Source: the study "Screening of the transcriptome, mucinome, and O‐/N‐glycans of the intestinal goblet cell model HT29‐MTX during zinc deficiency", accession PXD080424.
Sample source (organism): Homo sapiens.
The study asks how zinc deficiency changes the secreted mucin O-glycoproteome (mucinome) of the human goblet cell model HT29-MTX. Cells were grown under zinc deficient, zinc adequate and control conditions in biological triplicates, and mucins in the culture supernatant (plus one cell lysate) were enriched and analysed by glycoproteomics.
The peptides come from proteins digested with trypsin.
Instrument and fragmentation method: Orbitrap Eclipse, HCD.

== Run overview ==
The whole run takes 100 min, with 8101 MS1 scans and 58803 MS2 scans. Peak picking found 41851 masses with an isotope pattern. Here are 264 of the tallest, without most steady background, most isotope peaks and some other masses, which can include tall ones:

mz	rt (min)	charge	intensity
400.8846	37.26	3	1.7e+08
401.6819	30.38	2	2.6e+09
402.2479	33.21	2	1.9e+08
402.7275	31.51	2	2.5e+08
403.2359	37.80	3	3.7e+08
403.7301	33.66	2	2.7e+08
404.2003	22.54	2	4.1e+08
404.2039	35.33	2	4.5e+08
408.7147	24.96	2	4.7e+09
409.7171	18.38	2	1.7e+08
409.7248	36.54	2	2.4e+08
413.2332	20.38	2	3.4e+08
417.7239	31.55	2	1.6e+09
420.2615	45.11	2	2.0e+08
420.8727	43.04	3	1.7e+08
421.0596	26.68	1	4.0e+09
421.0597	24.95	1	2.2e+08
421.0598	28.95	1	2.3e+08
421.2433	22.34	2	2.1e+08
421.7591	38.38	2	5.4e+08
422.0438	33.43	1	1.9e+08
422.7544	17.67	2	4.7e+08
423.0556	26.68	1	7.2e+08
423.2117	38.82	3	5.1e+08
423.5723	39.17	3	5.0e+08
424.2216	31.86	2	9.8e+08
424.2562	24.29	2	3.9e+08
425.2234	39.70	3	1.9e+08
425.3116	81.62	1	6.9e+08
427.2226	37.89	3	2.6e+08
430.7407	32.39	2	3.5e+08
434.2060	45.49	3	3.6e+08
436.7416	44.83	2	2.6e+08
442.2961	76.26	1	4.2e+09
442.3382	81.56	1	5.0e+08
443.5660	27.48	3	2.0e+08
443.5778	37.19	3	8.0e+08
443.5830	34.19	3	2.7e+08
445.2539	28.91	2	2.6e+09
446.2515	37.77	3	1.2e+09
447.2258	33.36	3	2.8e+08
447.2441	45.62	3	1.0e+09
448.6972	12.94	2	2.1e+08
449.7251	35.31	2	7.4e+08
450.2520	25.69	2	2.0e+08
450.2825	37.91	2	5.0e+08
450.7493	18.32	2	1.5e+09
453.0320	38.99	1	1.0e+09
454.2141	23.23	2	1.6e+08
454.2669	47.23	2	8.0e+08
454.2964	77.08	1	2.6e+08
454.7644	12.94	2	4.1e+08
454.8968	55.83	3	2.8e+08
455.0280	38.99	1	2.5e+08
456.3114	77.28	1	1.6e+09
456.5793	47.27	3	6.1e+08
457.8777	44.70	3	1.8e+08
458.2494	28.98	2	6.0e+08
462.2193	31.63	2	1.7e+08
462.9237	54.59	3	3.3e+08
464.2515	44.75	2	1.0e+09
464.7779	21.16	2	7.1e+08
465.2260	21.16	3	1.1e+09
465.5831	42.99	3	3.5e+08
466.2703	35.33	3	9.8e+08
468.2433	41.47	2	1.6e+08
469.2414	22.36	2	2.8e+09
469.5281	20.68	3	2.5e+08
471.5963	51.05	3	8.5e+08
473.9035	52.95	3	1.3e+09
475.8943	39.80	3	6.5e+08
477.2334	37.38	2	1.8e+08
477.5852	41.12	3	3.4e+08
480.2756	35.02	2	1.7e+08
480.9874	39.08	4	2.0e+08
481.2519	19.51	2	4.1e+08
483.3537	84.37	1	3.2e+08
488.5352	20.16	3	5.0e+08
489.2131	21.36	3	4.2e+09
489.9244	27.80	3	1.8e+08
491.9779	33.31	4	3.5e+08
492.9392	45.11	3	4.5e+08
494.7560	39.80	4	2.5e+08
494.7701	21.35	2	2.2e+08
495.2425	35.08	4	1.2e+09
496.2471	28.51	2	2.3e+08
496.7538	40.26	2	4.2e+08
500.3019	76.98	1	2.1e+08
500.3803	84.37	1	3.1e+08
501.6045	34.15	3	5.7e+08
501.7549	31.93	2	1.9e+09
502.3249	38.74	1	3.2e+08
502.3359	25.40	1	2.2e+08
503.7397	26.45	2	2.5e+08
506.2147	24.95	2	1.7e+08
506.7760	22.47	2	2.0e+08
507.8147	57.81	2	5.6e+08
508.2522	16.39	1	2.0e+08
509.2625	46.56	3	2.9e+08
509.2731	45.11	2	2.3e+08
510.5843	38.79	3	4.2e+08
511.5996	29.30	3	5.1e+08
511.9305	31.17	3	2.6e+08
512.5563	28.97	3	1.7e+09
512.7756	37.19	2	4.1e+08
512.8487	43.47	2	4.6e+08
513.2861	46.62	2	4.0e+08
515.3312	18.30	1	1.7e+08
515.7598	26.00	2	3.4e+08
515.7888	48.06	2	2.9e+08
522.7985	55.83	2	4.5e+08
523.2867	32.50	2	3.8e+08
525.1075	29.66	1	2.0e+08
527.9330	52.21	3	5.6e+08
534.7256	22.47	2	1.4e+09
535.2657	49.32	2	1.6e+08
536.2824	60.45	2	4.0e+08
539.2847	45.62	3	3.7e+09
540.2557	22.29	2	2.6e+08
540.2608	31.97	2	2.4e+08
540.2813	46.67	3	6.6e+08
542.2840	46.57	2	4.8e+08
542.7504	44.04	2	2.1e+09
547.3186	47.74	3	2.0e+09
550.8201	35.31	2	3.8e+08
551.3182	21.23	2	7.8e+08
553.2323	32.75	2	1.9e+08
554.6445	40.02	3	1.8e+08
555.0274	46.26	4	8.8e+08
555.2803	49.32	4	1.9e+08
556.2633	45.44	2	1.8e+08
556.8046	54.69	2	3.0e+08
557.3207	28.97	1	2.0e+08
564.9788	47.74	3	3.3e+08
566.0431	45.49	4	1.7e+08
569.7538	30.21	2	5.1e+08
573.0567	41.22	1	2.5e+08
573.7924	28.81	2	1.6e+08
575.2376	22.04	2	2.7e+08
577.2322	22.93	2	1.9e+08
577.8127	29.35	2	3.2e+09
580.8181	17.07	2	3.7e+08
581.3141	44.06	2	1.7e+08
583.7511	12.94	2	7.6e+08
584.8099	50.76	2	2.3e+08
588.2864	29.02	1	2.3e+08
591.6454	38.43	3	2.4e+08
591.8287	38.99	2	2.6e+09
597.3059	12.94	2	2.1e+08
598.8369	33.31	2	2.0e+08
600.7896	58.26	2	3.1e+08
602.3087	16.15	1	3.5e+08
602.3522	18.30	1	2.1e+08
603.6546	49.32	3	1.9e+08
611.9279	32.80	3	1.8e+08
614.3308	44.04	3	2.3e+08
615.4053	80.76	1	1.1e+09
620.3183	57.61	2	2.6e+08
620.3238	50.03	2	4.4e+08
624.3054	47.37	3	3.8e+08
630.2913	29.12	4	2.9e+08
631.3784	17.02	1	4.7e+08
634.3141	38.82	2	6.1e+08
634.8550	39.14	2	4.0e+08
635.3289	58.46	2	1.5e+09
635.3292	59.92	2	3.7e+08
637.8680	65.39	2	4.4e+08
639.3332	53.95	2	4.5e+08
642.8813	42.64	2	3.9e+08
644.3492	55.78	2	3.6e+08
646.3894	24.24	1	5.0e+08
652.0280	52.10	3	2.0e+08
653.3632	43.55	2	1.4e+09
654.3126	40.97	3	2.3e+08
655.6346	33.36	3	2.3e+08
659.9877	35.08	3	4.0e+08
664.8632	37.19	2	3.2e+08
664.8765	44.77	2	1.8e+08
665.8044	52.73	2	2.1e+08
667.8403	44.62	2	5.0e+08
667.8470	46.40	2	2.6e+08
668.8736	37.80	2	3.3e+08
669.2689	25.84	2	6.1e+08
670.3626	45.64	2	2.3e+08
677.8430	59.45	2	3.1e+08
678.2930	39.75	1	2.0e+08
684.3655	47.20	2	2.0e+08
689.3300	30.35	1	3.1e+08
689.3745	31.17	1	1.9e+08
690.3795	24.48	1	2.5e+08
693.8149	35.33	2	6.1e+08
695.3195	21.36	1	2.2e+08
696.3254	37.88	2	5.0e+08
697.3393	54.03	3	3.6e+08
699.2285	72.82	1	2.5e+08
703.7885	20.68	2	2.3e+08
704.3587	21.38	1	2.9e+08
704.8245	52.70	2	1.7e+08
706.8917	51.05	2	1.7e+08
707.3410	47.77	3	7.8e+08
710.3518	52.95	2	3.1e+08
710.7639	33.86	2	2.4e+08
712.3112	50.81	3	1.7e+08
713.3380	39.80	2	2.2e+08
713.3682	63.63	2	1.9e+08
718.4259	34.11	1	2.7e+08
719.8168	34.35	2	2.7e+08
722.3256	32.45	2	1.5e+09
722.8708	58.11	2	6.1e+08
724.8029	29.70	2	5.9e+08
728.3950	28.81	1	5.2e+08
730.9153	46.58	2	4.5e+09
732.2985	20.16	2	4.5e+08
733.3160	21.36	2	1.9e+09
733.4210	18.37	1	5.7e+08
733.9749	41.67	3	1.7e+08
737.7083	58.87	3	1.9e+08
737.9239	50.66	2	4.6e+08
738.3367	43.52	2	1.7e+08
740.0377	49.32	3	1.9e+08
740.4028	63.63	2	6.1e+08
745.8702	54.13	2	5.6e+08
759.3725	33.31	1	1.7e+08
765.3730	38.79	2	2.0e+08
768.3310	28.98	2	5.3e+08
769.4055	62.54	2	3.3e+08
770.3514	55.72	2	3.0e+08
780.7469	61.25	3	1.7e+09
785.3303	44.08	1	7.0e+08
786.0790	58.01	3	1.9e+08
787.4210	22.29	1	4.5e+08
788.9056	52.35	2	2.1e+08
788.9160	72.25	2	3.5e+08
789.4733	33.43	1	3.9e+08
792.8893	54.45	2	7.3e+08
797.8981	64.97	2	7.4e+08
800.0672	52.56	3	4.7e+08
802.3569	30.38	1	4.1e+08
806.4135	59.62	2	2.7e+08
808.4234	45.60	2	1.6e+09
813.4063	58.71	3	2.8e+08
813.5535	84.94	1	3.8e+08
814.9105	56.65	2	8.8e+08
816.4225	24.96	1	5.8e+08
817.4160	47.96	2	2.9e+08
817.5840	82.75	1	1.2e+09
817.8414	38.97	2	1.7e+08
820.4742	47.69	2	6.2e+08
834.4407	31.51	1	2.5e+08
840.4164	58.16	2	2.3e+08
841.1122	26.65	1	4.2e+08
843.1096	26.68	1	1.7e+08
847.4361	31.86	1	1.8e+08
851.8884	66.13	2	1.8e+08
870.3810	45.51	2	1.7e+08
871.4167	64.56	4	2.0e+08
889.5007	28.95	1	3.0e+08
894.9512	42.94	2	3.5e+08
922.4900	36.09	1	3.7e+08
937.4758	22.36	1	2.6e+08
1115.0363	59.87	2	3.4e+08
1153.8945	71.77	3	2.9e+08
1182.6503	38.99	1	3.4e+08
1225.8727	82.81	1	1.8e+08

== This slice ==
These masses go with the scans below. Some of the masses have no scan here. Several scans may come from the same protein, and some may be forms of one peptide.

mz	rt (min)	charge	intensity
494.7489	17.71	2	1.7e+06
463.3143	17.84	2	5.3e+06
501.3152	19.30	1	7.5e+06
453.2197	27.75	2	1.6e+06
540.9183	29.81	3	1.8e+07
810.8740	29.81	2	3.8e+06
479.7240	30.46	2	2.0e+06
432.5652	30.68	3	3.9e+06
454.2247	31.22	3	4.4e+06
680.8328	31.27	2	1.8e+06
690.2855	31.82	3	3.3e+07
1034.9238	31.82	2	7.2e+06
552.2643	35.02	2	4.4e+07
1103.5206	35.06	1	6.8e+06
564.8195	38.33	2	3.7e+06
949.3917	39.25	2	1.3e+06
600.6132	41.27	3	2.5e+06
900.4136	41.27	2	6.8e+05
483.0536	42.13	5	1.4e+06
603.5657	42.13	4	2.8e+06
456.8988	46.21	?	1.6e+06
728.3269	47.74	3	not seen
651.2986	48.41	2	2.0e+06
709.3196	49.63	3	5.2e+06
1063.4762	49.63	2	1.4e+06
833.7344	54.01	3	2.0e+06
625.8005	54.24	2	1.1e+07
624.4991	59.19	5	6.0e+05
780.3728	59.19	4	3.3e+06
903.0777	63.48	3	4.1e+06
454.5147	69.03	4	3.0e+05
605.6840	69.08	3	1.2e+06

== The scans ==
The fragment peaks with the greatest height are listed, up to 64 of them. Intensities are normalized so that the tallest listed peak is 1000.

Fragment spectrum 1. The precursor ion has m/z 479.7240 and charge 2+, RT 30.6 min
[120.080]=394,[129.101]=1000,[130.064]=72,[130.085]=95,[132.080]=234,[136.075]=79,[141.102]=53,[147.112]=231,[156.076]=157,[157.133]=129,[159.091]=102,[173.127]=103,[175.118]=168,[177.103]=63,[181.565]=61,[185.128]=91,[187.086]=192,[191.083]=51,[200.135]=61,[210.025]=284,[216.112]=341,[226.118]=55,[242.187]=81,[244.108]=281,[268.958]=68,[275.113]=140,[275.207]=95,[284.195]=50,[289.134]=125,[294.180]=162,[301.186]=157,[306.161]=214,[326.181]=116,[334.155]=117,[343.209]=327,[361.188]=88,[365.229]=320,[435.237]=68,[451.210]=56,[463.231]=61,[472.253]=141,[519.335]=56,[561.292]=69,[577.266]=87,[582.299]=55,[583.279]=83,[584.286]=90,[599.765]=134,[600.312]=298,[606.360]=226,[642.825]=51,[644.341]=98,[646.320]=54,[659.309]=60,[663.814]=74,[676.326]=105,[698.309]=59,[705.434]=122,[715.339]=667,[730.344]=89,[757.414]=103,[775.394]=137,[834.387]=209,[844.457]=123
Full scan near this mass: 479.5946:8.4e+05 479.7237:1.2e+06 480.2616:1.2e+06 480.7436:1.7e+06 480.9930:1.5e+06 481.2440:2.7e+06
Explained peaks:
159.091: immonium W
175.118: y1
216.112: a2
244.108: b2
326.181: y3-NH3
343.209: y3
451.210: y7++
472.253: y4
582.299: y5-H2O
583.279: y5-NH3
600.312: y5
698.309: y6-NH3
715.339: y6
Plausible peptides:
  GWDQEPAR: high, 99%
Source protein: Lipolysis-stimulated lipoprotein receptor (LSR, Q86X29)

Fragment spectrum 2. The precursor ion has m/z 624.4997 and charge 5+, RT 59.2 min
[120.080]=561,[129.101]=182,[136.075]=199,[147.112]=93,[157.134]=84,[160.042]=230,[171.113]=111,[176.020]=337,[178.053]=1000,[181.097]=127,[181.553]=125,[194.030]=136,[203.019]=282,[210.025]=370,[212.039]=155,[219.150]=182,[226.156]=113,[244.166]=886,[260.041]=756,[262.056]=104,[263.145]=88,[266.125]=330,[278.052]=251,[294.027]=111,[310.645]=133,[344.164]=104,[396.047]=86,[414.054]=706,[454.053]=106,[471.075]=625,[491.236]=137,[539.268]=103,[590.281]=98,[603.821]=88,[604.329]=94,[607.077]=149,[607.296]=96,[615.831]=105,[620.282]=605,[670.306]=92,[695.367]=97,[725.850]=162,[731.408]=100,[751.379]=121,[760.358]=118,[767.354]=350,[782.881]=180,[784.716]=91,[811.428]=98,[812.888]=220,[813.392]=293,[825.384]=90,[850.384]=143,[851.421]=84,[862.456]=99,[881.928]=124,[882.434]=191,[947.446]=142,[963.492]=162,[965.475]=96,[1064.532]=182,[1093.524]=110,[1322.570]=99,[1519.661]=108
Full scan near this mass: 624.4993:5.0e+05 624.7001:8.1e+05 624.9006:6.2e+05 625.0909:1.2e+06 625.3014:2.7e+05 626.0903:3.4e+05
Explained peaks:
120.080: immonium F
129.101: y1-H2O
136.075: immonium Y
147.112: y1
226.156: y2-H2O
244.166: y2
266.125: b2
310.645: b5++
491.236: b4
590.281: int(PTYVE)
603.821: y10++
620.282: b5
670.306: b11-NH3++
725.850: y12++
767.354: b6
782.881: y13++
784.716: y20+++
881.928: y15++
882.434: y15++ M+1
947.446: b8-H2O
Plausible peptides:
  HQPQEFPTYVEPTNDEICEAFRKDPK: fairly high, 90%
Source protein: Vitamin D-binding protein (GC, Q3MHN5, Bos taurus), a common contaminant

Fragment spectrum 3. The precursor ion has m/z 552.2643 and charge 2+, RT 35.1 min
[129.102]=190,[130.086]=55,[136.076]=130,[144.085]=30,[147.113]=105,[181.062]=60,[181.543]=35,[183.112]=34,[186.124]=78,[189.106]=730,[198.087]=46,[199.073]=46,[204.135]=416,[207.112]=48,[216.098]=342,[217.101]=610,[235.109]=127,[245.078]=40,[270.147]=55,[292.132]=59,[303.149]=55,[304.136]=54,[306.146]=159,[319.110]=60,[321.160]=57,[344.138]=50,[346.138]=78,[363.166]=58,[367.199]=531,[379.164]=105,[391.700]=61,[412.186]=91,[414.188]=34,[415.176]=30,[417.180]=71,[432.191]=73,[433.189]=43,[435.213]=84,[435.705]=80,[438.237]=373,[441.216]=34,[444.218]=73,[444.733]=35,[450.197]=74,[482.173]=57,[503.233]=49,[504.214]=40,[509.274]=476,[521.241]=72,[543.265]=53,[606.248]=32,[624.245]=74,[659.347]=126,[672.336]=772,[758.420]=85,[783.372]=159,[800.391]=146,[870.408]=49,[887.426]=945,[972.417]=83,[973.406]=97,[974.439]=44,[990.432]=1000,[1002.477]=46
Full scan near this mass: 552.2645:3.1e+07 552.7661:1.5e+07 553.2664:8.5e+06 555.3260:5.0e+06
Explained peaks:
129.102: y1-H2O
130.086: y1-NH3
136.076: immonium Y
147.113: y1
186.124: y2-H2O
189.106: a2
198.087: int(SQ-H2O)
204.135: y2
207.112: int(YA-CO)
216.098: int(SQ)
217.101: b2
235.109: int(YA)
292.132: int(QY)
304.136: b3
306.146: int(YAA)
319.110: int(CSQ)
363.166: int(QYA)
367.199: y3
379.164: int(SQY)
414.188: b4-H2O
432.191: b4
435.213: y8-H2O++
435.705: y8-NH3++
438.237: y4
444.218: y8++
450.197: int(SQYA)
482.173: int(CSQY)
509.274: y5
543.265: prec-H2O++
672.336: y6
783.372: y7-NH3
800.391: y7
870.408: y8-NH3
887.426: y8
972.417: y9-H2O
973.406: y9-NH3
990.432: y9
Plausible peptides:
  ICSQYAAYGK: high, 99%
Source protein: Vitamin D-binding protein (GC, Q3MHN5, Bos taurus), a common contaminant

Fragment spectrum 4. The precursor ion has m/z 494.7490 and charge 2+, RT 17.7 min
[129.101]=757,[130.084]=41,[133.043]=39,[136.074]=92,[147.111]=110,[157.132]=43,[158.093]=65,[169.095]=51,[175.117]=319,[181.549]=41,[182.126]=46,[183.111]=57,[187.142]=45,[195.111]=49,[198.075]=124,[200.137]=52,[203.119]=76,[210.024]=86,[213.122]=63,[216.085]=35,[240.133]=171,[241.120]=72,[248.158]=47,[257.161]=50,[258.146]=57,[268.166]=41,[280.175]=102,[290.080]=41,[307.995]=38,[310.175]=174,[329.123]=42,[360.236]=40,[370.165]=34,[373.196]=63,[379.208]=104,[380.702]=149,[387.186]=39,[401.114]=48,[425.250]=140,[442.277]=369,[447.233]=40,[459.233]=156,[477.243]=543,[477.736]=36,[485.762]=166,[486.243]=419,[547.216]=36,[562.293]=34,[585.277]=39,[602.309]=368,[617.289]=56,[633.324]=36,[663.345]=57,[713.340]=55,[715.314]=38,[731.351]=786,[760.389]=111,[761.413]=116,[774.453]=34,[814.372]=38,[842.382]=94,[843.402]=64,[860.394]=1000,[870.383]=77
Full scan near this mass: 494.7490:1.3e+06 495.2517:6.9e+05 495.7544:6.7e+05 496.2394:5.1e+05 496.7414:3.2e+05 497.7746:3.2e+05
Explained peaks:
133.043: immonium C(cam)
158.093: y1-NH3
175.117: y1
240.133: b2-H2O
241.120: b2-NH3
257.161: y2-NH3
258.146: b2
268.166: int(PAV)
290.080: int(EC(+57.02))
370.165: b3-NH3
387.186: b3
425.250: y4-NH3
442.277: y4
486.243: prec-NH3++
547.216: b4
585.277: y5-NH3
602.309: y5
713.340: y6-H2O
715.314: b6
731.351: y6
814.372: b7
842.382: y7-H2O
860.394: y7
Plausible peptides:
  KEEC(+57.02)PAVR: high, 99%
Source protein: Protein disulfide-isomerase (P4HB, P07237)

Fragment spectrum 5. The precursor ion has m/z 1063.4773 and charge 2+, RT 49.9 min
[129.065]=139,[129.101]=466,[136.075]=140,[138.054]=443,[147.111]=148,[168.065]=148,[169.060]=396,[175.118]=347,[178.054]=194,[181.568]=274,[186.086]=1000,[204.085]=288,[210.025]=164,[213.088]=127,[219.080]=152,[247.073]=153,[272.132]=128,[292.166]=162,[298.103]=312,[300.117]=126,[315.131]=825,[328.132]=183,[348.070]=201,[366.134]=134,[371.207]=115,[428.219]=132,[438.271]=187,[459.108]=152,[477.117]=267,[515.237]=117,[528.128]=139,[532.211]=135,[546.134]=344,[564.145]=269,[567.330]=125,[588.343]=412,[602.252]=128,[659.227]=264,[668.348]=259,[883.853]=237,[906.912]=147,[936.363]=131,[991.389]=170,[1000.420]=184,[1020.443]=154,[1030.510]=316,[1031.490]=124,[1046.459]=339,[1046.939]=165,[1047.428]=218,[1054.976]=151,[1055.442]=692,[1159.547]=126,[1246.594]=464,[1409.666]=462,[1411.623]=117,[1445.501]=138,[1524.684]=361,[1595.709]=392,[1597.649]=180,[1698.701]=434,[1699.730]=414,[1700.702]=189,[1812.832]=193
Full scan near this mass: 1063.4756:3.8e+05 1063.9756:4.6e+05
Explained peaks:
129.101: y1-H2O
136.075: immonium Y
147.111: y1
438.271: y3
602.252: b5
668.348: y5
1030.510: y8
1054.976: prec-NH3++
1159.547: y9
1246.594: y10
1409.666: y11
1524.684: y12
1595.709: y13
Plausible peptides:
  QELC(+57.02)ADYSENTFTEYKK: high, 99%
Source protein: Vitamin D-binding protein (GC, Q3MHN5, Bos taurus), a common contaminant

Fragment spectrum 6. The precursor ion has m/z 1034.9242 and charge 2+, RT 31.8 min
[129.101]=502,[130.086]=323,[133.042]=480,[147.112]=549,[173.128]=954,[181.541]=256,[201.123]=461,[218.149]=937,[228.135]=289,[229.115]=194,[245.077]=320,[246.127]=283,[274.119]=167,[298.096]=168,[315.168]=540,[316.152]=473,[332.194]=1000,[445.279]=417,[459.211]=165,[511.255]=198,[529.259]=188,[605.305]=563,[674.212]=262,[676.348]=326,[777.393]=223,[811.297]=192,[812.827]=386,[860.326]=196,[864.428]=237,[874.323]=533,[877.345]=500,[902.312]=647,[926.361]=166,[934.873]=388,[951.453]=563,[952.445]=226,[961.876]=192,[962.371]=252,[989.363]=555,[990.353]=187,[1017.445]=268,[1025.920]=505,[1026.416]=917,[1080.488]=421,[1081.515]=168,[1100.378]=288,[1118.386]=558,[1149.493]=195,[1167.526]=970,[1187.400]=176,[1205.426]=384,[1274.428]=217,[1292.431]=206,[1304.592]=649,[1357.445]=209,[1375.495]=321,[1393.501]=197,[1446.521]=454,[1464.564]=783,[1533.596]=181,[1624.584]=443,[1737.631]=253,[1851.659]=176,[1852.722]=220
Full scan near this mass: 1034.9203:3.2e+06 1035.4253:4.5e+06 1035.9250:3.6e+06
Explained peaks:
129.101: y1-H2O
130.086: y1-NH3
133.042: immonium C(cam)
147.112: y1
173.128: a2
201.123: b2
218.149: y2
228.135: int(LN)
245.077: int(DE)
298.096: int(C(+57.02)H)
315.168: y3-NH3
316.152: b3
332.194: y3
445.279: y4
605.305: y5
676.348: y6
777.393: y7
812.827: y14++
860.326: b15-H2O++
864.428: y8
874.323: a7
877.345: y15++
902.312: b7
926.361: b16++
934.873: y16++
951.453: y9
961.876: b17++
962.371: b17++ M+1
989.363: b8
1025.920: prec-H2O++
1026.416: prec-NH3++
1080.488: y10
1100.378: b9-H2O
1118.386: b9
1167.526: y11
1187.400: b10-H2O
1205.426: b10
1274.428: b11-H2O
1292.431: b11
1304.592: y12
1375.495: b12-H2O
1393.501: b12
1446.521: b13-H2O
1464.564: b13
1624.584: b14
1737.631: b15
1851.659: b16
Plausible peptides:
  SLDEC(+57.02)C(+57.02)HSESSTAC(+57.02)LNAK: high, 99%
Source protein: Vitamin D-binding protein (GC, Q3MHN5, Bos taurus), a common contaminant

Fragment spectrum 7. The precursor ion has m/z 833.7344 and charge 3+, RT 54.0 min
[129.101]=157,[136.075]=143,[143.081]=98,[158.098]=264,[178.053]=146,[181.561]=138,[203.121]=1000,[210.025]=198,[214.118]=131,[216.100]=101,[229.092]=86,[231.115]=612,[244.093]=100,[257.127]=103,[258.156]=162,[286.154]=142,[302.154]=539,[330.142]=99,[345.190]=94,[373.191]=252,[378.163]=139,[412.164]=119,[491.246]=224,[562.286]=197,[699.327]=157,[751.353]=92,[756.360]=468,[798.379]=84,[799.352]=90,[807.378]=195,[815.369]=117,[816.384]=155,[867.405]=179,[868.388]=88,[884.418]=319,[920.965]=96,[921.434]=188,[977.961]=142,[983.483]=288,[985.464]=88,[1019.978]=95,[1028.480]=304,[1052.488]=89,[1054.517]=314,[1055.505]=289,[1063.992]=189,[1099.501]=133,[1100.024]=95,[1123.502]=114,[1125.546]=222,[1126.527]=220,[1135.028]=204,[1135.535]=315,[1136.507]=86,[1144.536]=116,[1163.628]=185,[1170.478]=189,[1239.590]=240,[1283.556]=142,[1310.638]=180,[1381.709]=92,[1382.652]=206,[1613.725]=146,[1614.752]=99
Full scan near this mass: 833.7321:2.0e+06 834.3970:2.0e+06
Explained peaks:
129.101: y1-H2O
143.081: int(AA)
203.121: a2
214.118: int(AAA)
229.092: int(NN)
231.115: b2
302.154: b3
330.142: int(TNN)
373.191: b4
491.246: y4
562.286: y5
756.360: y7
798.379: y16-H2O++
807.378: y16++
867.405: y8-NH3
884.418: y8
977.961: y19++
983.483: y9
1019.978: y20-NH3++
1028.480: y20++
1054.517: y10
1055.505: y21-NH3++
1063.992: y21++
1099.501: y22++
1125.546: y11
1126.527: y23-NH3++
1135.028: y23++
1135.535: y23++ M+1
1239.590: y12
1310.638: y13
1381.709: y14
1613.725: y16
Plausible peptides:
  MVAAATNNLCEAANAAVQGHASQEK: high, 99%
Source protein: Talin-1 (TLN1, Q9Y490)

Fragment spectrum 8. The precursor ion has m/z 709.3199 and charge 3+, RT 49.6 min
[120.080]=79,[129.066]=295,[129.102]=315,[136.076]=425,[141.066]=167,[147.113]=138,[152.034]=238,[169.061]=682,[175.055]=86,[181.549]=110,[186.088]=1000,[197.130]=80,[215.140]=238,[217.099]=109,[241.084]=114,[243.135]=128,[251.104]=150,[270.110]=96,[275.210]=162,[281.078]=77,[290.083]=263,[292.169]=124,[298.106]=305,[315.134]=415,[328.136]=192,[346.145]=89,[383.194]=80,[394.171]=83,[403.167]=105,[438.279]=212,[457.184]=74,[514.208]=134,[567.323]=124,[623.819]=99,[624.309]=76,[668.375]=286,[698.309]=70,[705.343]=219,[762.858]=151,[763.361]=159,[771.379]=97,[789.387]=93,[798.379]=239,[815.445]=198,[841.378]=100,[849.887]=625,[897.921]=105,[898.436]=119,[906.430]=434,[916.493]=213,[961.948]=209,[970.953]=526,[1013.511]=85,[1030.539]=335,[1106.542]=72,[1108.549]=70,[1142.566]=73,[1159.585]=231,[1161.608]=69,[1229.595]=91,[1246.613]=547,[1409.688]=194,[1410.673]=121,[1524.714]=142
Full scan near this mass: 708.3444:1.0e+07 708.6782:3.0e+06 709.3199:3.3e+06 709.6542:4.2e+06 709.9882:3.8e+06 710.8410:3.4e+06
The same neutral mass as scan 5, at another charge and at about the same time. Recurring here: that scan's y1, y3, y10, y11 and y12.
Explained peaks:
120.080: immonium F
136.076: immonium Y
147.113: y1
241.084: b2-NH3
275.210: y2
438.279: y3
514.208: b4-NH3
567.323: y4
623.819: y10++
668.375: y5
705.343: y11++
762.858: y12++
763.361: y12++ M+1
798.379: y13++
815.445: y6
916.493: y7
1013.511: y8-NH3
1030.539: y8
1142.566: y9-NH3
1159.585: y9
1229.595: y10-NH3
1246.613: y10
1409.688: y11
1524.714: y12
Plausible peptides:
  QELC(+57.02)ADYSENTFTEYKK: high, 99%
Source protein: Vitamin D-binding protein (GC, Q3MHN5, Bos taurus), a common contaminant

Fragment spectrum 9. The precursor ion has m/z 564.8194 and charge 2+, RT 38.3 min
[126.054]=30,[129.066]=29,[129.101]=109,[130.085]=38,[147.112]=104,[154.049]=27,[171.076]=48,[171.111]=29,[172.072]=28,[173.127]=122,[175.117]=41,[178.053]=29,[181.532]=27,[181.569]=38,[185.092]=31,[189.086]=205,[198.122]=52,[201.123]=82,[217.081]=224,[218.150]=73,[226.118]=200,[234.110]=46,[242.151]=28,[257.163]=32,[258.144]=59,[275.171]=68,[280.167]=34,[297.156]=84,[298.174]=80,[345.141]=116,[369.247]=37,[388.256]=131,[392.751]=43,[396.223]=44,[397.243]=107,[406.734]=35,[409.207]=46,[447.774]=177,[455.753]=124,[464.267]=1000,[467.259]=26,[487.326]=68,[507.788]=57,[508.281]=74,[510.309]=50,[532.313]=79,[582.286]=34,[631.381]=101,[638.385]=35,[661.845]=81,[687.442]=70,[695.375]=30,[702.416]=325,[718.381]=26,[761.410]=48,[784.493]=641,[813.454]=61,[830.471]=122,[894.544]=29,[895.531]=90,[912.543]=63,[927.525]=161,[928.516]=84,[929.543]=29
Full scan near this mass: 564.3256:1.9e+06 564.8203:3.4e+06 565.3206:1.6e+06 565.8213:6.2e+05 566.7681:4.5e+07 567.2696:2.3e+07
Explained peaks:
129.101: y1-H2O
130.085: y1-NH3
147.112: y1
173.127: a2
185.092: int(SP)
198.122: int(PQ-CO)
201.123: b2
218.150: y2
226.118: int(PQ)
258.144: y5-NH3++
280.167: b3-H2O
297.156: int(PQA)
298.174: b3
396.223: int(PQAV)
406.734: y8-H2O++
409.207: b4-NH3
455.753: y9-NH3++
464.267: y9++
507.788: y10++
532.313: y5
631.381: y6
702.416: y7
813.454: y8-NH3
830.471: y8
927.525: y9
Plausible peptides:
  LSPQAVNSIAK isolated at M+1: fairly high, 90%
Source protein: Sorcin (SRI, P30626)

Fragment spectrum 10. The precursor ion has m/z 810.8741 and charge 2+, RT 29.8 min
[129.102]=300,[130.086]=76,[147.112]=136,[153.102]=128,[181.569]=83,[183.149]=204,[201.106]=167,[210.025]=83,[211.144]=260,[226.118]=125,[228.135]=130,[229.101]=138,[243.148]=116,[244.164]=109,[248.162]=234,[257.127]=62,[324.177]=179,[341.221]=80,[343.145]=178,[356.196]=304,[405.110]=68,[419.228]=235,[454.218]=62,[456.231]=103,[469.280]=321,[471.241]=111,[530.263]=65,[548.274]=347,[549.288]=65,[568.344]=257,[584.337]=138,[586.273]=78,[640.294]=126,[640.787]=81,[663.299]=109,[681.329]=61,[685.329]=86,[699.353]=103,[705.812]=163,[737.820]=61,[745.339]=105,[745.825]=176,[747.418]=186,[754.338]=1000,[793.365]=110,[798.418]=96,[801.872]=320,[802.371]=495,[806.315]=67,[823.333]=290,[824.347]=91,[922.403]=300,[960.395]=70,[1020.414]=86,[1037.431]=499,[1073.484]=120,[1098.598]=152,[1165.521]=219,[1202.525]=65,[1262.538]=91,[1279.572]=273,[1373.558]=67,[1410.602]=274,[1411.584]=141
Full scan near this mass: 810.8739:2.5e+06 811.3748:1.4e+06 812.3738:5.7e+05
Explained peaks:
129.102: y1-H2O
130.086: y1-NH3
147.112: y1
183.149: a2
201.106: int(PM-CO)
211.144: b2
229.101: int(PM)
243.148: int(NK)
248.162: y2
324.177: b3-H2O
343.145: int(PMN)
405.110: int(C(+57.02)DE)
419.228: y4
456.231: b4
471.241: int(PMNK)
530.263: y5-H2O
548.274: y5
584.337: b5
586.273: int(PMNKD)
640.294: y11++
663.299: y6
681.329: b6-H2O
699.353: b6
705.812: y12++
737.820: b13++
745.339: y13-H2O++
745.825: y13-NH3++
754.338: y13++
798.418: b7
801.872: prec-H2O++
802.371: prec-NH3++
806.315: y7-NH3
823.333: y7
922.403: y8
1020.414: y9-NH3
1037.431: y9
1073.484: b9
1165.521: y10
1202.525: b10
1262.538: y11-NH3
1279.572: y11
1373.558: b12
1410.602: y12
Plausible peptides:
  LPMNKDVC(+57.02)DEGNTK: high, 99%
Source protein: Vitamin D-binding protein (GC, Q3MHN5, Bos taurus), a common contaminant

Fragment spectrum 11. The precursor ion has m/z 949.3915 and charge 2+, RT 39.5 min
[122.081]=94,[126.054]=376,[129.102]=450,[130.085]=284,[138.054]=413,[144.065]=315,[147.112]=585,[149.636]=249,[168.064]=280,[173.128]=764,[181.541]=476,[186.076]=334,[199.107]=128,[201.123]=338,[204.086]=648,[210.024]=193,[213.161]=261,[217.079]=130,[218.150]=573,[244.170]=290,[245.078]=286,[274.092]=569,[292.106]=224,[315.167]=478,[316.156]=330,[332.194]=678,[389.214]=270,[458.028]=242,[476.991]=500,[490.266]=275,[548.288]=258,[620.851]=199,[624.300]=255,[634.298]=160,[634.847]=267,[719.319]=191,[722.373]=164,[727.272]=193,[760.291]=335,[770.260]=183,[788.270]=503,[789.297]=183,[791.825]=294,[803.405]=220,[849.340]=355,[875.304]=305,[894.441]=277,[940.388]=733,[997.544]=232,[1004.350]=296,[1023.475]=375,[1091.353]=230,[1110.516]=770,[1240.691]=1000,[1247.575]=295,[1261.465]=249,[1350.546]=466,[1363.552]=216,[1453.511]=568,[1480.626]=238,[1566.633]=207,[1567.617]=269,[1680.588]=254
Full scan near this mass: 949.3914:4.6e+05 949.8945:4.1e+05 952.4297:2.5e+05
Against scan 6, the neutral mass is about 171.07 Da lighter. Recurring here: scan 6's b2, b3, y1, y2 and y3. Moved by the same mass, divided by the ion's charge: that scan's b14 to 1453.511, y15++ to 791.825, y16++ to 849.340.
Explained peaks:
129.102: y1-H2O
130.085: y1-NH3
147.112: y1
173.128: a2
201.123: b2
218.150: y2
245.078: int(DE)
315.167: y3-NH3
316.156: b3
332.194: y3
548.288: y5
624.300: y12++
770.260: b7-H2O
788.270: b7
791.825: y15++
849.340: y16++
875.304: b8
894.441: y9
940.388: prec-H2O++
1004.350: b9
1023.475: y10
1110.516: y11
1247.575: y12
1261.465: b12-H2O
1453.511: b14
Plausible peptides:
  SLDECCHSESSTACLNAK: high, 99%
Source protein: Vitamin D-binding protein (GC, Q3MHN5, Bos taurus), a common contaminant

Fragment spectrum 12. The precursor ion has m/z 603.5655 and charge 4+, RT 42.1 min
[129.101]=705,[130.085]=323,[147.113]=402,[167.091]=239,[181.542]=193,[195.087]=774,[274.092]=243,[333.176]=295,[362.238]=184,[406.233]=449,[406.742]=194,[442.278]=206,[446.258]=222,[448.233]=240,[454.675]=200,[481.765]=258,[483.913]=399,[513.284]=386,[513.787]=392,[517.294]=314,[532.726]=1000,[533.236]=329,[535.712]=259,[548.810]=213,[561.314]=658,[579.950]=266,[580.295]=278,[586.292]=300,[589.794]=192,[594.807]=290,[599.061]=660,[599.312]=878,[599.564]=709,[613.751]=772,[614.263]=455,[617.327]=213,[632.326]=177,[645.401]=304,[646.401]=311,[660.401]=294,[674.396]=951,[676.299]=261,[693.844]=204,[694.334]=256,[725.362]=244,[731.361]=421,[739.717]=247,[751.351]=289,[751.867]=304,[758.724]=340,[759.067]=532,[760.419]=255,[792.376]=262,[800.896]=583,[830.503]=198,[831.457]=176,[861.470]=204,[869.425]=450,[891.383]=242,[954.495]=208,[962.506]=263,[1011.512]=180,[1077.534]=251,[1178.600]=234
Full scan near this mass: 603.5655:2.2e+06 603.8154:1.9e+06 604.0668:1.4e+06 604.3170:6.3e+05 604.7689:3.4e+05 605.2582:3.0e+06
Explained peaks:
129.101: y1-H2O
130.085: y1-NH3
147.113: y1
167.091: y3++
195.087: b2
333.176: y3
406.233: b8++
446.258: y4
448.233: b5
481.765: y9++
483.913: b14+++
513.284: b10++
513.787: b10++ M+1
517.294: y5
561.314: b6
579.950: y16+++
589.794: y11++
599.061: prec-H2O++++
599.312: prec-NH3++++
599.564: prec-NH3++++ M+1
617.327: b12++
632.326: b18+++
645.401: y6
646.401: a7
674.396: b7
693.844: y13++
725.362: b14++
739.717: y21+++
751.351: y14++
758.724: y22+++
760.419: y7
792.376: y15-NH3++
800.896: y15++
861.470: y8
869.425: y16++
962.506: y9
1077.534: y10
1178.600: y11
Plausible peptides:
  HGPVGLLHVDAHTDTTDKALGEK: high, 99%
Source protein: Guanidino acid hydrolase, mitochondrial (AGMAT, Q9BSE5)

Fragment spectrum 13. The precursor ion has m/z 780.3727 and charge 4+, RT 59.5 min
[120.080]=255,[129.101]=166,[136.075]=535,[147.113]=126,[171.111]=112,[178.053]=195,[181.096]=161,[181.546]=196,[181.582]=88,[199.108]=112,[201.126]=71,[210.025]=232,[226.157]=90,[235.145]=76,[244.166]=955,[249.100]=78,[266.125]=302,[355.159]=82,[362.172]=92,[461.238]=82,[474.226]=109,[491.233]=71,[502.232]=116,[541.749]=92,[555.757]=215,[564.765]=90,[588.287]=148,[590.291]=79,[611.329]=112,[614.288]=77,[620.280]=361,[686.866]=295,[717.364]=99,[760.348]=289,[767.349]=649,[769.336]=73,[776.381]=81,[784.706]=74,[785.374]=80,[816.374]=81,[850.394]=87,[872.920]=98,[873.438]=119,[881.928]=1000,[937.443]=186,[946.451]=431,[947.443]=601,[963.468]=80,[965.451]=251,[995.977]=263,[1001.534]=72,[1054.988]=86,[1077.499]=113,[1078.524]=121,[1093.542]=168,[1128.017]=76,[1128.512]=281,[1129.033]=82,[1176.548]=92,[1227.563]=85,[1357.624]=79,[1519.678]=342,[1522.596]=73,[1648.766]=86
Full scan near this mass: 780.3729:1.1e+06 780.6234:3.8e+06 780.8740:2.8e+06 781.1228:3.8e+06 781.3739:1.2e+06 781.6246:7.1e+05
The same neutral mass as scan 2, at another charge and at about the same time. The peaks in common include scan 2's b2, b4, b5, b6, y1, y2, y15++ and y20+++.
Explained peaks:
120.080: immonium F
129.101: y1-H2O
136.075: immonium Y
147.113: y1
171.111: int(PT-CO)
181.096: int(PT-H2O)
199.108: int(PT)
226.157: y2-H2O
235.145: y4-H2O++
244.166: y2
249.100: b2-NH3
266.125: b2
355.159: int(PQE)
362.172: int(PTY)
461.238: int(PTYV)
474.226: b8-H2O++
491.233: b4
502.232: int(PQEF)
555.757: b9-H2O++
564.765: b9++
588.287: y15+++
614.288: b10++
620.280: b5
767.349: b6
769.336: b13-NH3++
784.706: y20+++
872.920: y15-H2O++
881.928: y15++
937.443: y16-H2O++
946.451: y16++
947.443: b8-H2O
965.451: b8
995.977: y17++
1077.499: y18++
1093.542: y9
1128.017: y19++
1128.512: b9
1176.548: y20++
1227.563: b10
1648.766: y14-NH3
Plausible peptides:
  HQPQEFPTYVEPTNDEICEAFRKDPK: fairly high, 90%
Source protein: Vitamin D-binding protein (GC, Q3MHN5, Bos taurus), a common contaminant

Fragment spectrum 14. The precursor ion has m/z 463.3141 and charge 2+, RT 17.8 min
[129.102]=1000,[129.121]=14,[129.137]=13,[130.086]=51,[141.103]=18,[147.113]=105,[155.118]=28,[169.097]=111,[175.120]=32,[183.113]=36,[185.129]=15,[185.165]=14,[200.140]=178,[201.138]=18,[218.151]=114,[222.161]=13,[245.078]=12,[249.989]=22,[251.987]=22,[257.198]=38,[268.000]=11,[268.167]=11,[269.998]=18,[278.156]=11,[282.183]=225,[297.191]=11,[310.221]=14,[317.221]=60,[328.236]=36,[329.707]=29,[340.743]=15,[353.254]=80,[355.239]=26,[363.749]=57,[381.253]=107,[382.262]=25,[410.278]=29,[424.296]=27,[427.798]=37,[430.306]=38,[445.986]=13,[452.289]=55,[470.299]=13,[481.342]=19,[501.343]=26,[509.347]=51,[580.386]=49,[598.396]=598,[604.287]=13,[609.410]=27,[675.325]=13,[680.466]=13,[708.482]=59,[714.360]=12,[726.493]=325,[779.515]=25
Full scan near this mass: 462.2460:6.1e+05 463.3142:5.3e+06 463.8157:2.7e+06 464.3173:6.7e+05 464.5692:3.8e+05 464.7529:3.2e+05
Explained peaks:
129.102: y1-H2O
130.086: y1-NH3
141.103: int(PA-CO)
147.113: y1
169.097: int(PA)
183.113: b2-NH3
185.129: int(AL)
200.140: b2
218.151: y2
257.198: int(KK)
282.183: int(PAL)
297.191: int(KPA)
310.221: b3-H2O
317.221: y3
328.236: b3
355.239: y7-NH3++
363.749: y7++
381.253: b8-H2O++
410.278: int(KPAL)
427.798: y8++
430.306: y4
452.289: int(PALVA)
501.343: y5
598.396: y6
609.410: b6
708.482: b7
726.493: y7
779.515: b8
Plausible peptides:
  AKKPALVAK: high, 99%
Source protein: Elongation factor 1-delta (EEF1D, P29692) (or a close relative)

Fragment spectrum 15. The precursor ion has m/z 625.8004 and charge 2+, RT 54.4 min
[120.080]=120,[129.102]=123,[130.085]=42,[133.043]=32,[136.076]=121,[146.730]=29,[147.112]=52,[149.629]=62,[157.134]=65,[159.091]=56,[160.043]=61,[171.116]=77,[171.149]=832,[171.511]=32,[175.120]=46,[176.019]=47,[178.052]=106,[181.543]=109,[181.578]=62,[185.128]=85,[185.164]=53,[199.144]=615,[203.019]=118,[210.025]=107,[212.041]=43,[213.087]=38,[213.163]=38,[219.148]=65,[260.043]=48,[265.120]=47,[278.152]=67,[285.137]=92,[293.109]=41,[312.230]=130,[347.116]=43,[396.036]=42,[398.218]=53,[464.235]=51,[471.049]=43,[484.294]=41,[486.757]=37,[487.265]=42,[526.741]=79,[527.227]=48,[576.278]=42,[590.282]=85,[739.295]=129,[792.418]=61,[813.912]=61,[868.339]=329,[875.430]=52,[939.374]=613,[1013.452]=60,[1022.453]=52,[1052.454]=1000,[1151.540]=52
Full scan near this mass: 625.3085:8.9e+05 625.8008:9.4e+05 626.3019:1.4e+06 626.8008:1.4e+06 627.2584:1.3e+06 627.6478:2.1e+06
Explained peaks:
129.102: y1-H2O
130.085: y1-NH3
133.043: immonium C(cam)
147.112: y1
157.134: int(LA-CO)
159.091: immonium W
171.149: a2
185.128: int(LA)
199.144: b2
278.152: y2
312.230: b3
464.235: y3
526.741: y8++
739.295: y5
868.339: y6
939.374: y7
1052.454: y8
1151.540: y9
Plausible peptides:
  VVLAEDC(+57.02)WMK: high, 99%
Source protein: Guanidino acid hydrolase, mitochondrial (AGMAT, Q9BSE5)

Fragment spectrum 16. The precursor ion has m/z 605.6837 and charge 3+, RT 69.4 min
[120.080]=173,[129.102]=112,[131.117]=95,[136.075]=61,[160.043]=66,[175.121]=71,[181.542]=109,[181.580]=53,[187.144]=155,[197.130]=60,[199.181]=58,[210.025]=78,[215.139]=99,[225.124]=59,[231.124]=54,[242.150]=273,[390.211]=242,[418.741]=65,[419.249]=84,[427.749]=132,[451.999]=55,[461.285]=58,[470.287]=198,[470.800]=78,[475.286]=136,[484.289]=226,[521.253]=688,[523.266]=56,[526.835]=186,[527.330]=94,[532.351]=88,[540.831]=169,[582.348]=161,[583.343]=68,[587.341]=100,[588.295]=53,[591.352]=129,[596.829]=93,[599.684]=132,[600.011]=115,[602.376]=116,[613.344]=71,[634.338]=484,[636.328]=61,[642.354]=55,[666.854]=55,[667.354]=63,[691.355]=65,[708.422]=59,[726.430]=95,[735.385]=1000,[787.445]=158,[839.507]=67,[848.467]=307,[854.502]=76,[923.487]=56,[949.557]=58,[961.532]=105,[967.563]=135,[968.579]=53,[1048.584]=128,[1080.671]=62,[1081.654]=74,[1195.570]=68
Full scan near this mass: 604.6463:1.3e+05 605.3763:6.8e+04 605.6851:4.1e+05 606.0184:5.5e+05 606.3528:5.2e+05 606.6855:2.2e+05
Explained peaks:
120.080: immonium F
175.121: y1
187.144: int(LT-CO)
197.130: int(LT-H2O)
215.139: int(LT)
225.124: b2-NH3
242.150: b2
390.211: y3
418.741: b7-H2O++
427.749: b7++
475.286: b8-H2O++
484.289: b8++
521.253: y4
540.831: b9++
582.348: b10-H2O++
591.352: b10++
599.684: prec-H2O+++
600.011: prec-NH3+++
602.376: b5-H2O
634.338: y5
666.854: y11++
667.354: y11++ M+1
735.385: y6
787.445: y13++
848.467: y7
854.502: b7
949.557: b8-H2O
961.532: y8
967.563: b8
1048.584: y9
1080.671: b9
Plausible peptides:
  LQLKHFSLLTIMTNR: high, 99%
Source protein: Vitamin D-binding protein (GC, Q3MHN5, Bos taurus), a common contaminant

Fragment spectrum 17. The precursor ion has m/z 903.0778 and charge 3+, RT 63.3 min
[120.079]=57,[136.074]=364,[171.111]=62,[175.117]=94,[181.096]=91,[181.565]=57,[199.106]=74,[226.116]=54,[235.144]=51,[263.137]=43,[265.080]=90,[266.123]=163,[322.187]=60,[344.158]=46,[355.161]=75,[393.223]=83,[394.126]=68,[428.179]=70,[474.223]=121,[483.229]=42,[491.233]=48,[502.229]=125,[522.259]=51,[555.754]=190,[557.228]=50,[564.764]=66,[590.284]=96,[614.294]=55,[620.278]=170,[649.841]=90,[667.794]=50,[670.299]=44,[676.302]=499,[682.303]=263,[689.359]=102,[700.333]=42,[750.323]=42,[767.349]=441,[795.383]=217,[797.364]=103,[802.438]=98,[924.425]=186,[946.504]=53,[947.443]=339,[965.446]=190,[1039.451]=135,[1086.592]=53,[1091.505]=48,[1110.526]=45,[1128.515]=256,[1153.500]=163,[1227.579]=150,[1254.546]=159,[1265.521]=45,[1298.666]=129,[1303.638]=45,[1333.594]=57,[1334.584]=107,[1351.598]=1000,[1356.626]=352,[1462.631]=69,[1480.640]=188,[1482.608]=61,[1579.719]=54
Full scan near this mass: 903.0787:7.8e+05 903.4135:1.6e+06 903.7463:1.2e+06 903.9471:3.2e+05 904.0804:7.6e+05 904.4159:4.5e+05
Relative to scan 13, this peptide measures about 411.25 Da lighter. Recurring here: scan 13's b4, b5, b6, b8, b9, b9++, b10 and b10++. Shifted by that mass, divided by the ion's charge: scan 13's y9 to 682.303 (y5 here), y15++ to 676.302 (y11++ here).
Explained peaks:
120.079: immonium F
136.074: immonium Y
171.111: int(PT-CO)
175.117: y1
181.096: int(PT-H2O)
199.106: int(PT)
235.144: int(YV-CO)
263.137: int(YV)
266.123: b2
322.187: y2
355.161: int(PQE)
393.223: y3
428.179: int(PTND)
474.223: b8-H2O++
483.229: b8++
491.233: b4
502.229: int(PQEF)
555.754: b9-H2O++
564.764: b9++
590.284: int(PTYVE)
614.294: b10++
620.278: b5
667.794: y11-NH3++
670.299: b11-NH3++
676.302: y11++
682.303: y5
700.333: int(PQEFPT)
750.323: b6-NH3
767.349: b6
795.383: y6
924.425: y7
947.443: b8-H2O
965.446: b8
1039.451: y8
1128.515: b9
1153.500: y9
1227.579: b10
1254.546: y10
1333.594: y11-H2O
1334.584: y11-NH3
1351.598: y11
1356.626: b11
1462.631: y12-H2O
1480.640: y12
1579.719: y13
Plausible peptides:
  HQPQEFPTYVEPTNDEIC(+57.02)EAFR: high, 99%
Source protein: Vitamin D-binding protein (GC, Q3MHN5, Bos taurus), a common contaminant

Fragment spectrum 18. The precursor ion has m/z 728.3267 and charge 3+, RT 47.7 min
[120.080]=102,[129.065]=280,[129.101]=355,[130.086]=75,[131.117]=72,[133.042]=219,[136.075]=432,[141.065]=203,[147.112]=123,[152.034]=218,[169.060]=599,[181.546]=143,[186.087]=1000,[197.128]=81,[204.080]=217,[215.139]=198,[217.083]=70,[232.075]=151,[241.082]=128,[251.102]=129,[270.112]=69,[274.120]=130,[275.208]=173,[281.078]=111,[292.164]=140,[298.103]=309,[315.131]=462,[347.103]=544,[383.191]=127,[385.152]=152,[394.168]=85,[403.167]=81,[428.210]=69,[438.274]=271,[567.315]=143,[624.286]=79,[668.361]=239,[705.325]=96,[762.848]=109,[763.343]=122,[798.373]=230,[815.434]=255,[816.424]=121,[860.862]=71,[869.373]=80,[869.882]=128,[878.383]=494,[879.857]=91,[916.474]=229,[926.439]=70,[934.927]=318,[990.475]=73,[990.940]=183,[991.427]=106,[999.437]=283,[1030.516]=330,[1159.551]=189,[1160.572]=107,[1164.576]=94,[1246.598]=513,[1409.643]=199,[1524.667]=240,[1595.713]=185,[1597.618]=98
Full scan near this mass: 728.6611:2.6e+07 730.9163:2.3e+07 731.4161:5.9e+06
Against scan 5, this peptide measures about 57.02 Da heavier. The peaks in common include scan 5's y3, y5, y8, y9, y10, y11, y12 and y13.
Explained peaks:
120.080: immonium F
129.101: y1-H2O
130.086: y1-NH3
133.042: immonium C(cam)
136.075: immonium Y
147.112: y1
169.060: b2-NH3
186.087: b2
204.080: int(C(+57.02)A-CO)
217.083: int(SE)
232.075: int(C(+57.02)A)
251.102: int(YS)
274.120: int(LC(+57.02))
275.208: y2
292.164: int(YK)
298.103: b3-NH3
315.131: b3
347.103: int(C(+57.02)AD)
428.210: b4
438.274: y3
567.315: y4
668.361: y5
705.325: y11++
762.848: y12++
798.373: y13++
815.434: y6
869.373: y14-H2O++
869.882: y14-NH3++
878.383: y14++
916.474: y7
934.927: y15++
990.940: y16-NH3++
999.437: y16++
1030.516: y8
1159.551: y9
1246.598: y10
1409.643: y11
1524.667: y12
1595.713: y13
Plausible peptides:
  GQELC(+57.02)ADYSENTFTEYKK: high, 99%
Source protein: Vitamin D-binding protein (GC, Q3MHN5, Bos taurus), a common contaminant

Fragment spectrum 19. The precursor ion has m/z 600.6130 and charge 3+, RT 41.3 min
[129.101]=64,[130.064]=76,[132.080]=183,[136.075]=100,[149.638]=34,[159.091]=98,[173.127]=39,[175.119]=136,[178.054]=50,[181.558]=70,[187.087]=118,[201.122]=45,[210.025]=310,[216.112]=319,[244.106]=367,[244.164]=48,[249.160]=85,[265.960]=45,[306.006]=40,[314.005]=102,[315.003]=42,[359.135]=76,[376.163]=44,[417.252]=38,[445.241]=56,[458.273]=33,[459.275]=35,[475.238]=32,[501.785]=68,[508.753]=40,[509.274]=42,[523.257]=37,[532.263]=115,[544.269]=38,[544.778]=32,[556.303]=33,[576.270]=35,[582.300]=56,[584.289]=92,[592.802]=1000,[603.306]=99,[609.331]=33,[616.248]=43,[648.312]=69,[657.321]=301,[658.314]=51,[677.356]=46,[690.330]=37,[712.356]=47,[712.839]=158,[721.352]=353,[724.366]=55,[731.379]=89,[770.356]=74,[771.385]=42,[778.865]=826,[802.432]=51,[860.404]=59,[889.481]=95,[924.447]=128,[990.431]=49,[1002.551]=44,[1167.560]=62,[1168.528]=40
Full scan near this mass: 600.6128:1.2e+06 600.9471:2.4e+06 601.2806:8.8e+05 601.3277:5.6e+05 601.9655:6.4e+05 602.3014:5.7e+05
Explained peaks:
159.091: immonium W
175.119: y1
216.112: a2
244.106: b2
359.135: b3
475.238: y4
508.753: y9++
532.263: y5
544.269: y10++
582.300: int(PAREQ)
584.289: y11-NH3++
592.802: y11++
603.306: y6
616.248: b5
648.312: y12-H2O++
657.321: y12++
712.356: y13-H2O++
712.839: y13-NH3++
721.352: y13++
770.356: y14-NH3++
778.865: y14++
860.404: y8
1167.560: y11-NH3
Plausible peptides:
  GWDQEPAREQAGGGWR: high, 99%
Source protein: Lipolysis-stimulated lipoprotein receptor (LSR, Q86X29)

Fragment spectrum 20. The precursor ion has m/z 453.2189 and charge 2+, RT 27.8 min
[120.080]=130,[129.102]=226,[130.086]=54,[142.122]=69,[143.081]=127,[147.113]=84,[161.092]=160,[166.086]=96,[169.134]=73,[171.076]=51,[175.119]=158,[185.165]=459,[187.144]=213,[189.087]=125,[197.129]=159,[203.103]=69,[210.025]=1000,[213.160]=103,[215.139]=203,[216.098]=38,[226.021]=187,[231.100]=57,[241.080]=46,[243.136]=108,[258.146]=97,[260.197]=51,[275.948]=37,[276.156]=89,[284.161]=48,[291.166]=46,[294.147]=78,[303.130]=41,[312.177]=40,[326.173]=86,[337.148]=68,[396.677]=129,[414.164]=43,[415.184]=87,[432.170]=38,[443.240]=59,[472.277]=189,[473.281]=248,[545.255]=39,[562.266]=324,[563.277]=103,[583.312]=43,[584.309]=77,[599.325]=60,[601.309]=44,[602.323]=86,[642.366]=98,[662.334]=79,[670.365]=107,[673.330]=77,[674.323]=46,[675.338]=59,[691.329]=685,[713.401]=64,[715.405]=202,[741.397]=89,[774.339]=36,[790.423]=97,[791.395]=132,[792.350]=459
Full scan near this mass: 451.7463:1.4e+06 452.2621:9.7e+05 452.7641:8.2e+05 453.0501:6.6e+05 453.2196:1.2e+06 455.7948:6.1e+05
Explained peaks:
120.080: immonium F
175.119: y1
187.144: a2
197.129: b2-H2O
215.139: b2
312.177: y2
326.173: b3-H2O
337.148: y5-H2O++
396.677: y6++
415.184: y3
774.339: y6-H2O
792.350: y6
Plausible peptides:
  ITEFCHR: high, 99%
Source protein: Protein disulfide-isomerase (P4HB, P07237)

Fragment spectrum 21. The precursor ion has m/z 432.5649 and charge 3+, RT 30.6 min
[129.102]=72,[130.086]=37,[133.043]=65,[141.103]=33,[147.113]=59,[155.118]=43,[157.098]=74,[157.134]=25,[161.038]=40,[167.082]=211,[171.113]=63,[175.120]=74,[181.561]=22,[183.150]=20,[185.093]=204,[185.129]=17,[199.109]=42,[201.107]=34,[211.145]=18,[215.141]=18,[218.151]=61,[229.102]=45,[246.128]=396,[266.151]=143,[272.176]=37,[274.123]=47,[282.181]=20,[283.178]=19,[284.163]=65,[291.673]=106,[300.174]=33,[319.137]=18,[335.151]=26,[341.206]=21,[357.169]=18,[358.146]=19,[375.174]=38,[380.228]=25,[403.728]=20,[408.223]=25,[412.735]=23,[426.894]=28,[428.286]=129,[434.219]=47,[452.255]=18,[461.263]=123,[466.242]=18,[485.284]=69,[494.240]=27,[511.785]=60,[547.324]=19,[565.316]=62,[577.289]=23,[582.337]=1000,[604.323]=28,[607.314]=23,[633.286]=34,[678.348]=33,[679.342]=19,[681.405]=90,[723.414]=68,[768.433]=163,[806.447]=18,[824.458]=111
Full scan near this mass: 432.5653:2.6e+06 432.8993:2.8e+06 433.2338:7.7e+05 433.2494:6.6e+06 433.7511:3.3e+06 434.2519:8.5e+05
Explained peaks:
129.102: y1-H2O
130.086: y1-NH3
133.043: a1
147.113: y1
218.151: y2
246.128: a2
274.123: b2
282.181: int(PLA)
283.178: y5++
375.174: b3
403.728: y8-H2O++
412.735: y8++
426.894: prec-NH3+++
428.286: y4
452.255: y9-H2O++
461.263: y9++
494.240: int(PTGTH)
511.785: y10++
723.414: y7
806.447: y8-H2O
824.458: y8
Plausible peptides:
  C(+57.02)ITPTGTHPLAK: high, 99%
Source protein: Progranulin (GRN, P28799)

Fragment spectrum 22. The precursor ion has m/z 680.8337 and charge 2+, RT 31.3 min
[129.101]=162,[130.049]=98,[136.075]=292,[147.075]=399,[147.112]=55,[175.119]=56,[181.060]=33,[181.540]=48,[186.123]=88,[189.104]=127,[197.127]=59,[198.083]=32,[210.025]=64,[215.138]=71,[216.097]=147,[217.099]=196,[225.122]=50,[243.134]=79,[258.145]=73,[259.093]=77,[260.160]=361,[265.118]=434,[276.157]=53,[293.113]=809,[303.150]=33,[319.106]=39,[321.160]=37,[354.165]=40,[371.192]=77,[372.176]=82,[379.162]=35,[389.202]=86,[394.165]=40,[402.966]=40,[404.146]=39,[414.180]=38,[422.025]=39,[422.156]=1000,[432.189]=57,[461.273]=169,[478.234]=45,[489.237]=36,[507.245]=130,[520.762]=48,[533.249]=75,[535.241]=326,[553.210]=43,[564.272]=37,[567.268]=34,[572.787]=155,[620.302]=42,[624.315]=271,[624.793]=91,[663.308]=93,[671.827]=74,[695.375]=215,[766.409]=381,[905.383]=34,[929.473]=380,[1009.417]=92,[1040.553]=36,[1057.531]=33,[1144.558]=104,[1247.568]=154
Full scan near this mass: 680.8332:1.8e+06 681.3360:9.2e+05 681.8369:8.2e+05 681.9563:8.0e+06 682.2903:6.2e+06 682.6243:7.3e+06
Compared with scan 3, this peptide measures about 257.14 Da heavier. Recurring here: scan 3's b2, b4 and y1. Moved by the same mass: that scan's y2 to 461.273 (y4 here), y4 to 695.375 (y6 here), y5 to 766.409 (y7 here), y6 to 929.473 (y8 here), y7 to 1057.531 (y9 here).
Explained peaks:
129.101: y1-H2O
136.075: immonium Y
147.112: y1
189.104: a2
217.099: b2
258.145: y2-H2O
276.157: y2
319.106: int(CSQ)
379.162: int(SQY)
414.180: b4-H2O
432.189: b4
461.273: y4
520.762: y9-NH3++
564.272: y10-NH3++
572.787: y10++
671.827: prec-H2O++
695.375: y6
766.409: y7
929.473: y8
1057.531: y9
1144.558: y10
1247.568: y11
Plausible peptides:
  ICSQYAAYGKEK: high, 99%
Source protein: Vitamin D-binding protein (GC, Q3MHN5, Bos taurus), a common contaminant

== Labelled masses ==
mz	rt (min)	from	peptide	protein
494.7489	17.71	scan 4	KEEC(+57.02)PAVR	P4HB
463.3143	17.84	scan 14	AKKPALVAK	EEF1D (or a close relative)
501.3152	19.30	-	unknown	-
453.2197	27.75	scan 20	ITEFCHR	P4HB
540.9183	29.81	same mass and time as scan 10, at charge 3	LPMNKDVC(+57.02)DEGNTK	GC of Bos taurus, a contaminant
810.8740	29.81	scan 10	LPMNKDVC(+57.02)DEGNTK	GC of Bos taurus, a contaminant
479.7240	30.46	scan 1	GWDQEPAR	LSR
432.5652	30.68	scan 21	C(+57.02)ITPTGTHPLAK	GRN
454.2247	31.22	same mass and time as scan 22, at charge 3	ICSQYAAYGKEK	GC of Bos taurus, a contaminant
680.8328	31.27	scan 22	ICSQYAAYGKEK	GC of Bos taurus, a contaminant
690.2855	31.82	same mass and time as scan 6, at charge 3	SLDEC(+57.02)C(+57.02)HSESSTAC(+57.02)LNAK	GC of Bos taurus, a contaminant
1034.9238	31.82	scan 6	SLDEC(+57.02)C(+57.02)HSESSTAC(+57.02)LNAK	GC of Bos taurus, a contaminant
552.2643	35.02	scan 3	ICSQYAAYGK	GC of Bos taurus, a contaminant
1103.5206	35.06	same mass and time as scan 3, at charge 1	ICSQYAAYGK	GC of Bos taurus, a contaminant
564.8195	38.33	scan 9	LSPQAVNSIAK isolated at M+1	SRI
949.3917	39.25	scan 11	SLDECCHSESSTACLNAK	GC of Bos taurus, a contaminant
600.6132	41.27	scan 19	GWDQEPAREQAGGGWR	LSR
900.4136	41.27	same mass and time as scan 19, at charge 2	GWDQEPAREQAGGGWR	LSR
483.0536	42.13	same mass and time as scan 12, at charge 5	HGPVGLLHVDAHTDTTDKALGEK	AGMAT
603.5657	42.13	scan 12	HGPVGLLHVDAHTDTTDKALGEK	AGMAT
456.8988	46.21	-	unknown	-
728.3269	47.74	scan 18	GQELC(+57.02)ADYSENTFTEYKK	GC of Bos taurus, a contaminant
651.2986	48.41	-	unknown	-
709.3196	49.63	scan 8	QELC(+57.02)ADYSENTFTEYKK	GC of Bos taurus, a contaminant
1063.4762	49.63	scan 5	QELC(+57.02)ADYSENTFTEYKK	GC of Bos taurus, a contaminant
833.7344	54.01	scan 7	MVAAATNNLCEAANAAVQGHASQEK	TLN1
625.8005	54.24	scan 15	VVLAEDC(+57.02)WMK	AGMAT
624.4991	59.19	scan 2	HQPQEFPTYVEPTNDEICEAFRKDPK	GC of Bos taurus, a contaminant
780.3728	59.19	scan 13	HQPQEFPTYVEPTNDEICEAFRKDPK	GC of Bos taurus, a contaminant
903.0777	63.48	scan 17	HQPQEFPTYVEPTNDEIC(+57.02)EAFR	GC of Bos taurus, a contaminant
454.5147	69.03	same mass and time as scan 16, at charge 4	LQLKHFSLLTIMTNR	GC of Bos taurus, a contaminant
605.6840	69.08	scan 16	LQLKHFSLLTIMTNR	GC of Bos taurus, a contaminant

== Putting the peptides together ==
- Scans 1 and 19: 2 peptides of Lipolysis-stimulated lipoprotein receptor (LSR, Q86X29). These scans cover residues 470-485 of its 649 residues.
- Scans 2, 3, 5, 6, 8, 10, 11, 13, 16, 17, 18 and 22: 9 peptides of Vitamin D-binding protein (GC, Q3MHN5, Bos taurus), a common contaminant. These scans cover residues 128-153, 204-230, 327-340, 370-387 and 402-419 of its 474 residues.
- Scans 4 and 20: 2 peptides of Protein disulfide-isomerase (P4HB, P07237). These scans cover residues 309-316 and 339-345 of its 508 residues.
- Scans 12 and 15: 2 peptides of Guanidino acid hydrolase, mitochondrial (AGMAT, Q9BSE5). These scans cover residues 176-198 and 244-253 of its 352 residues.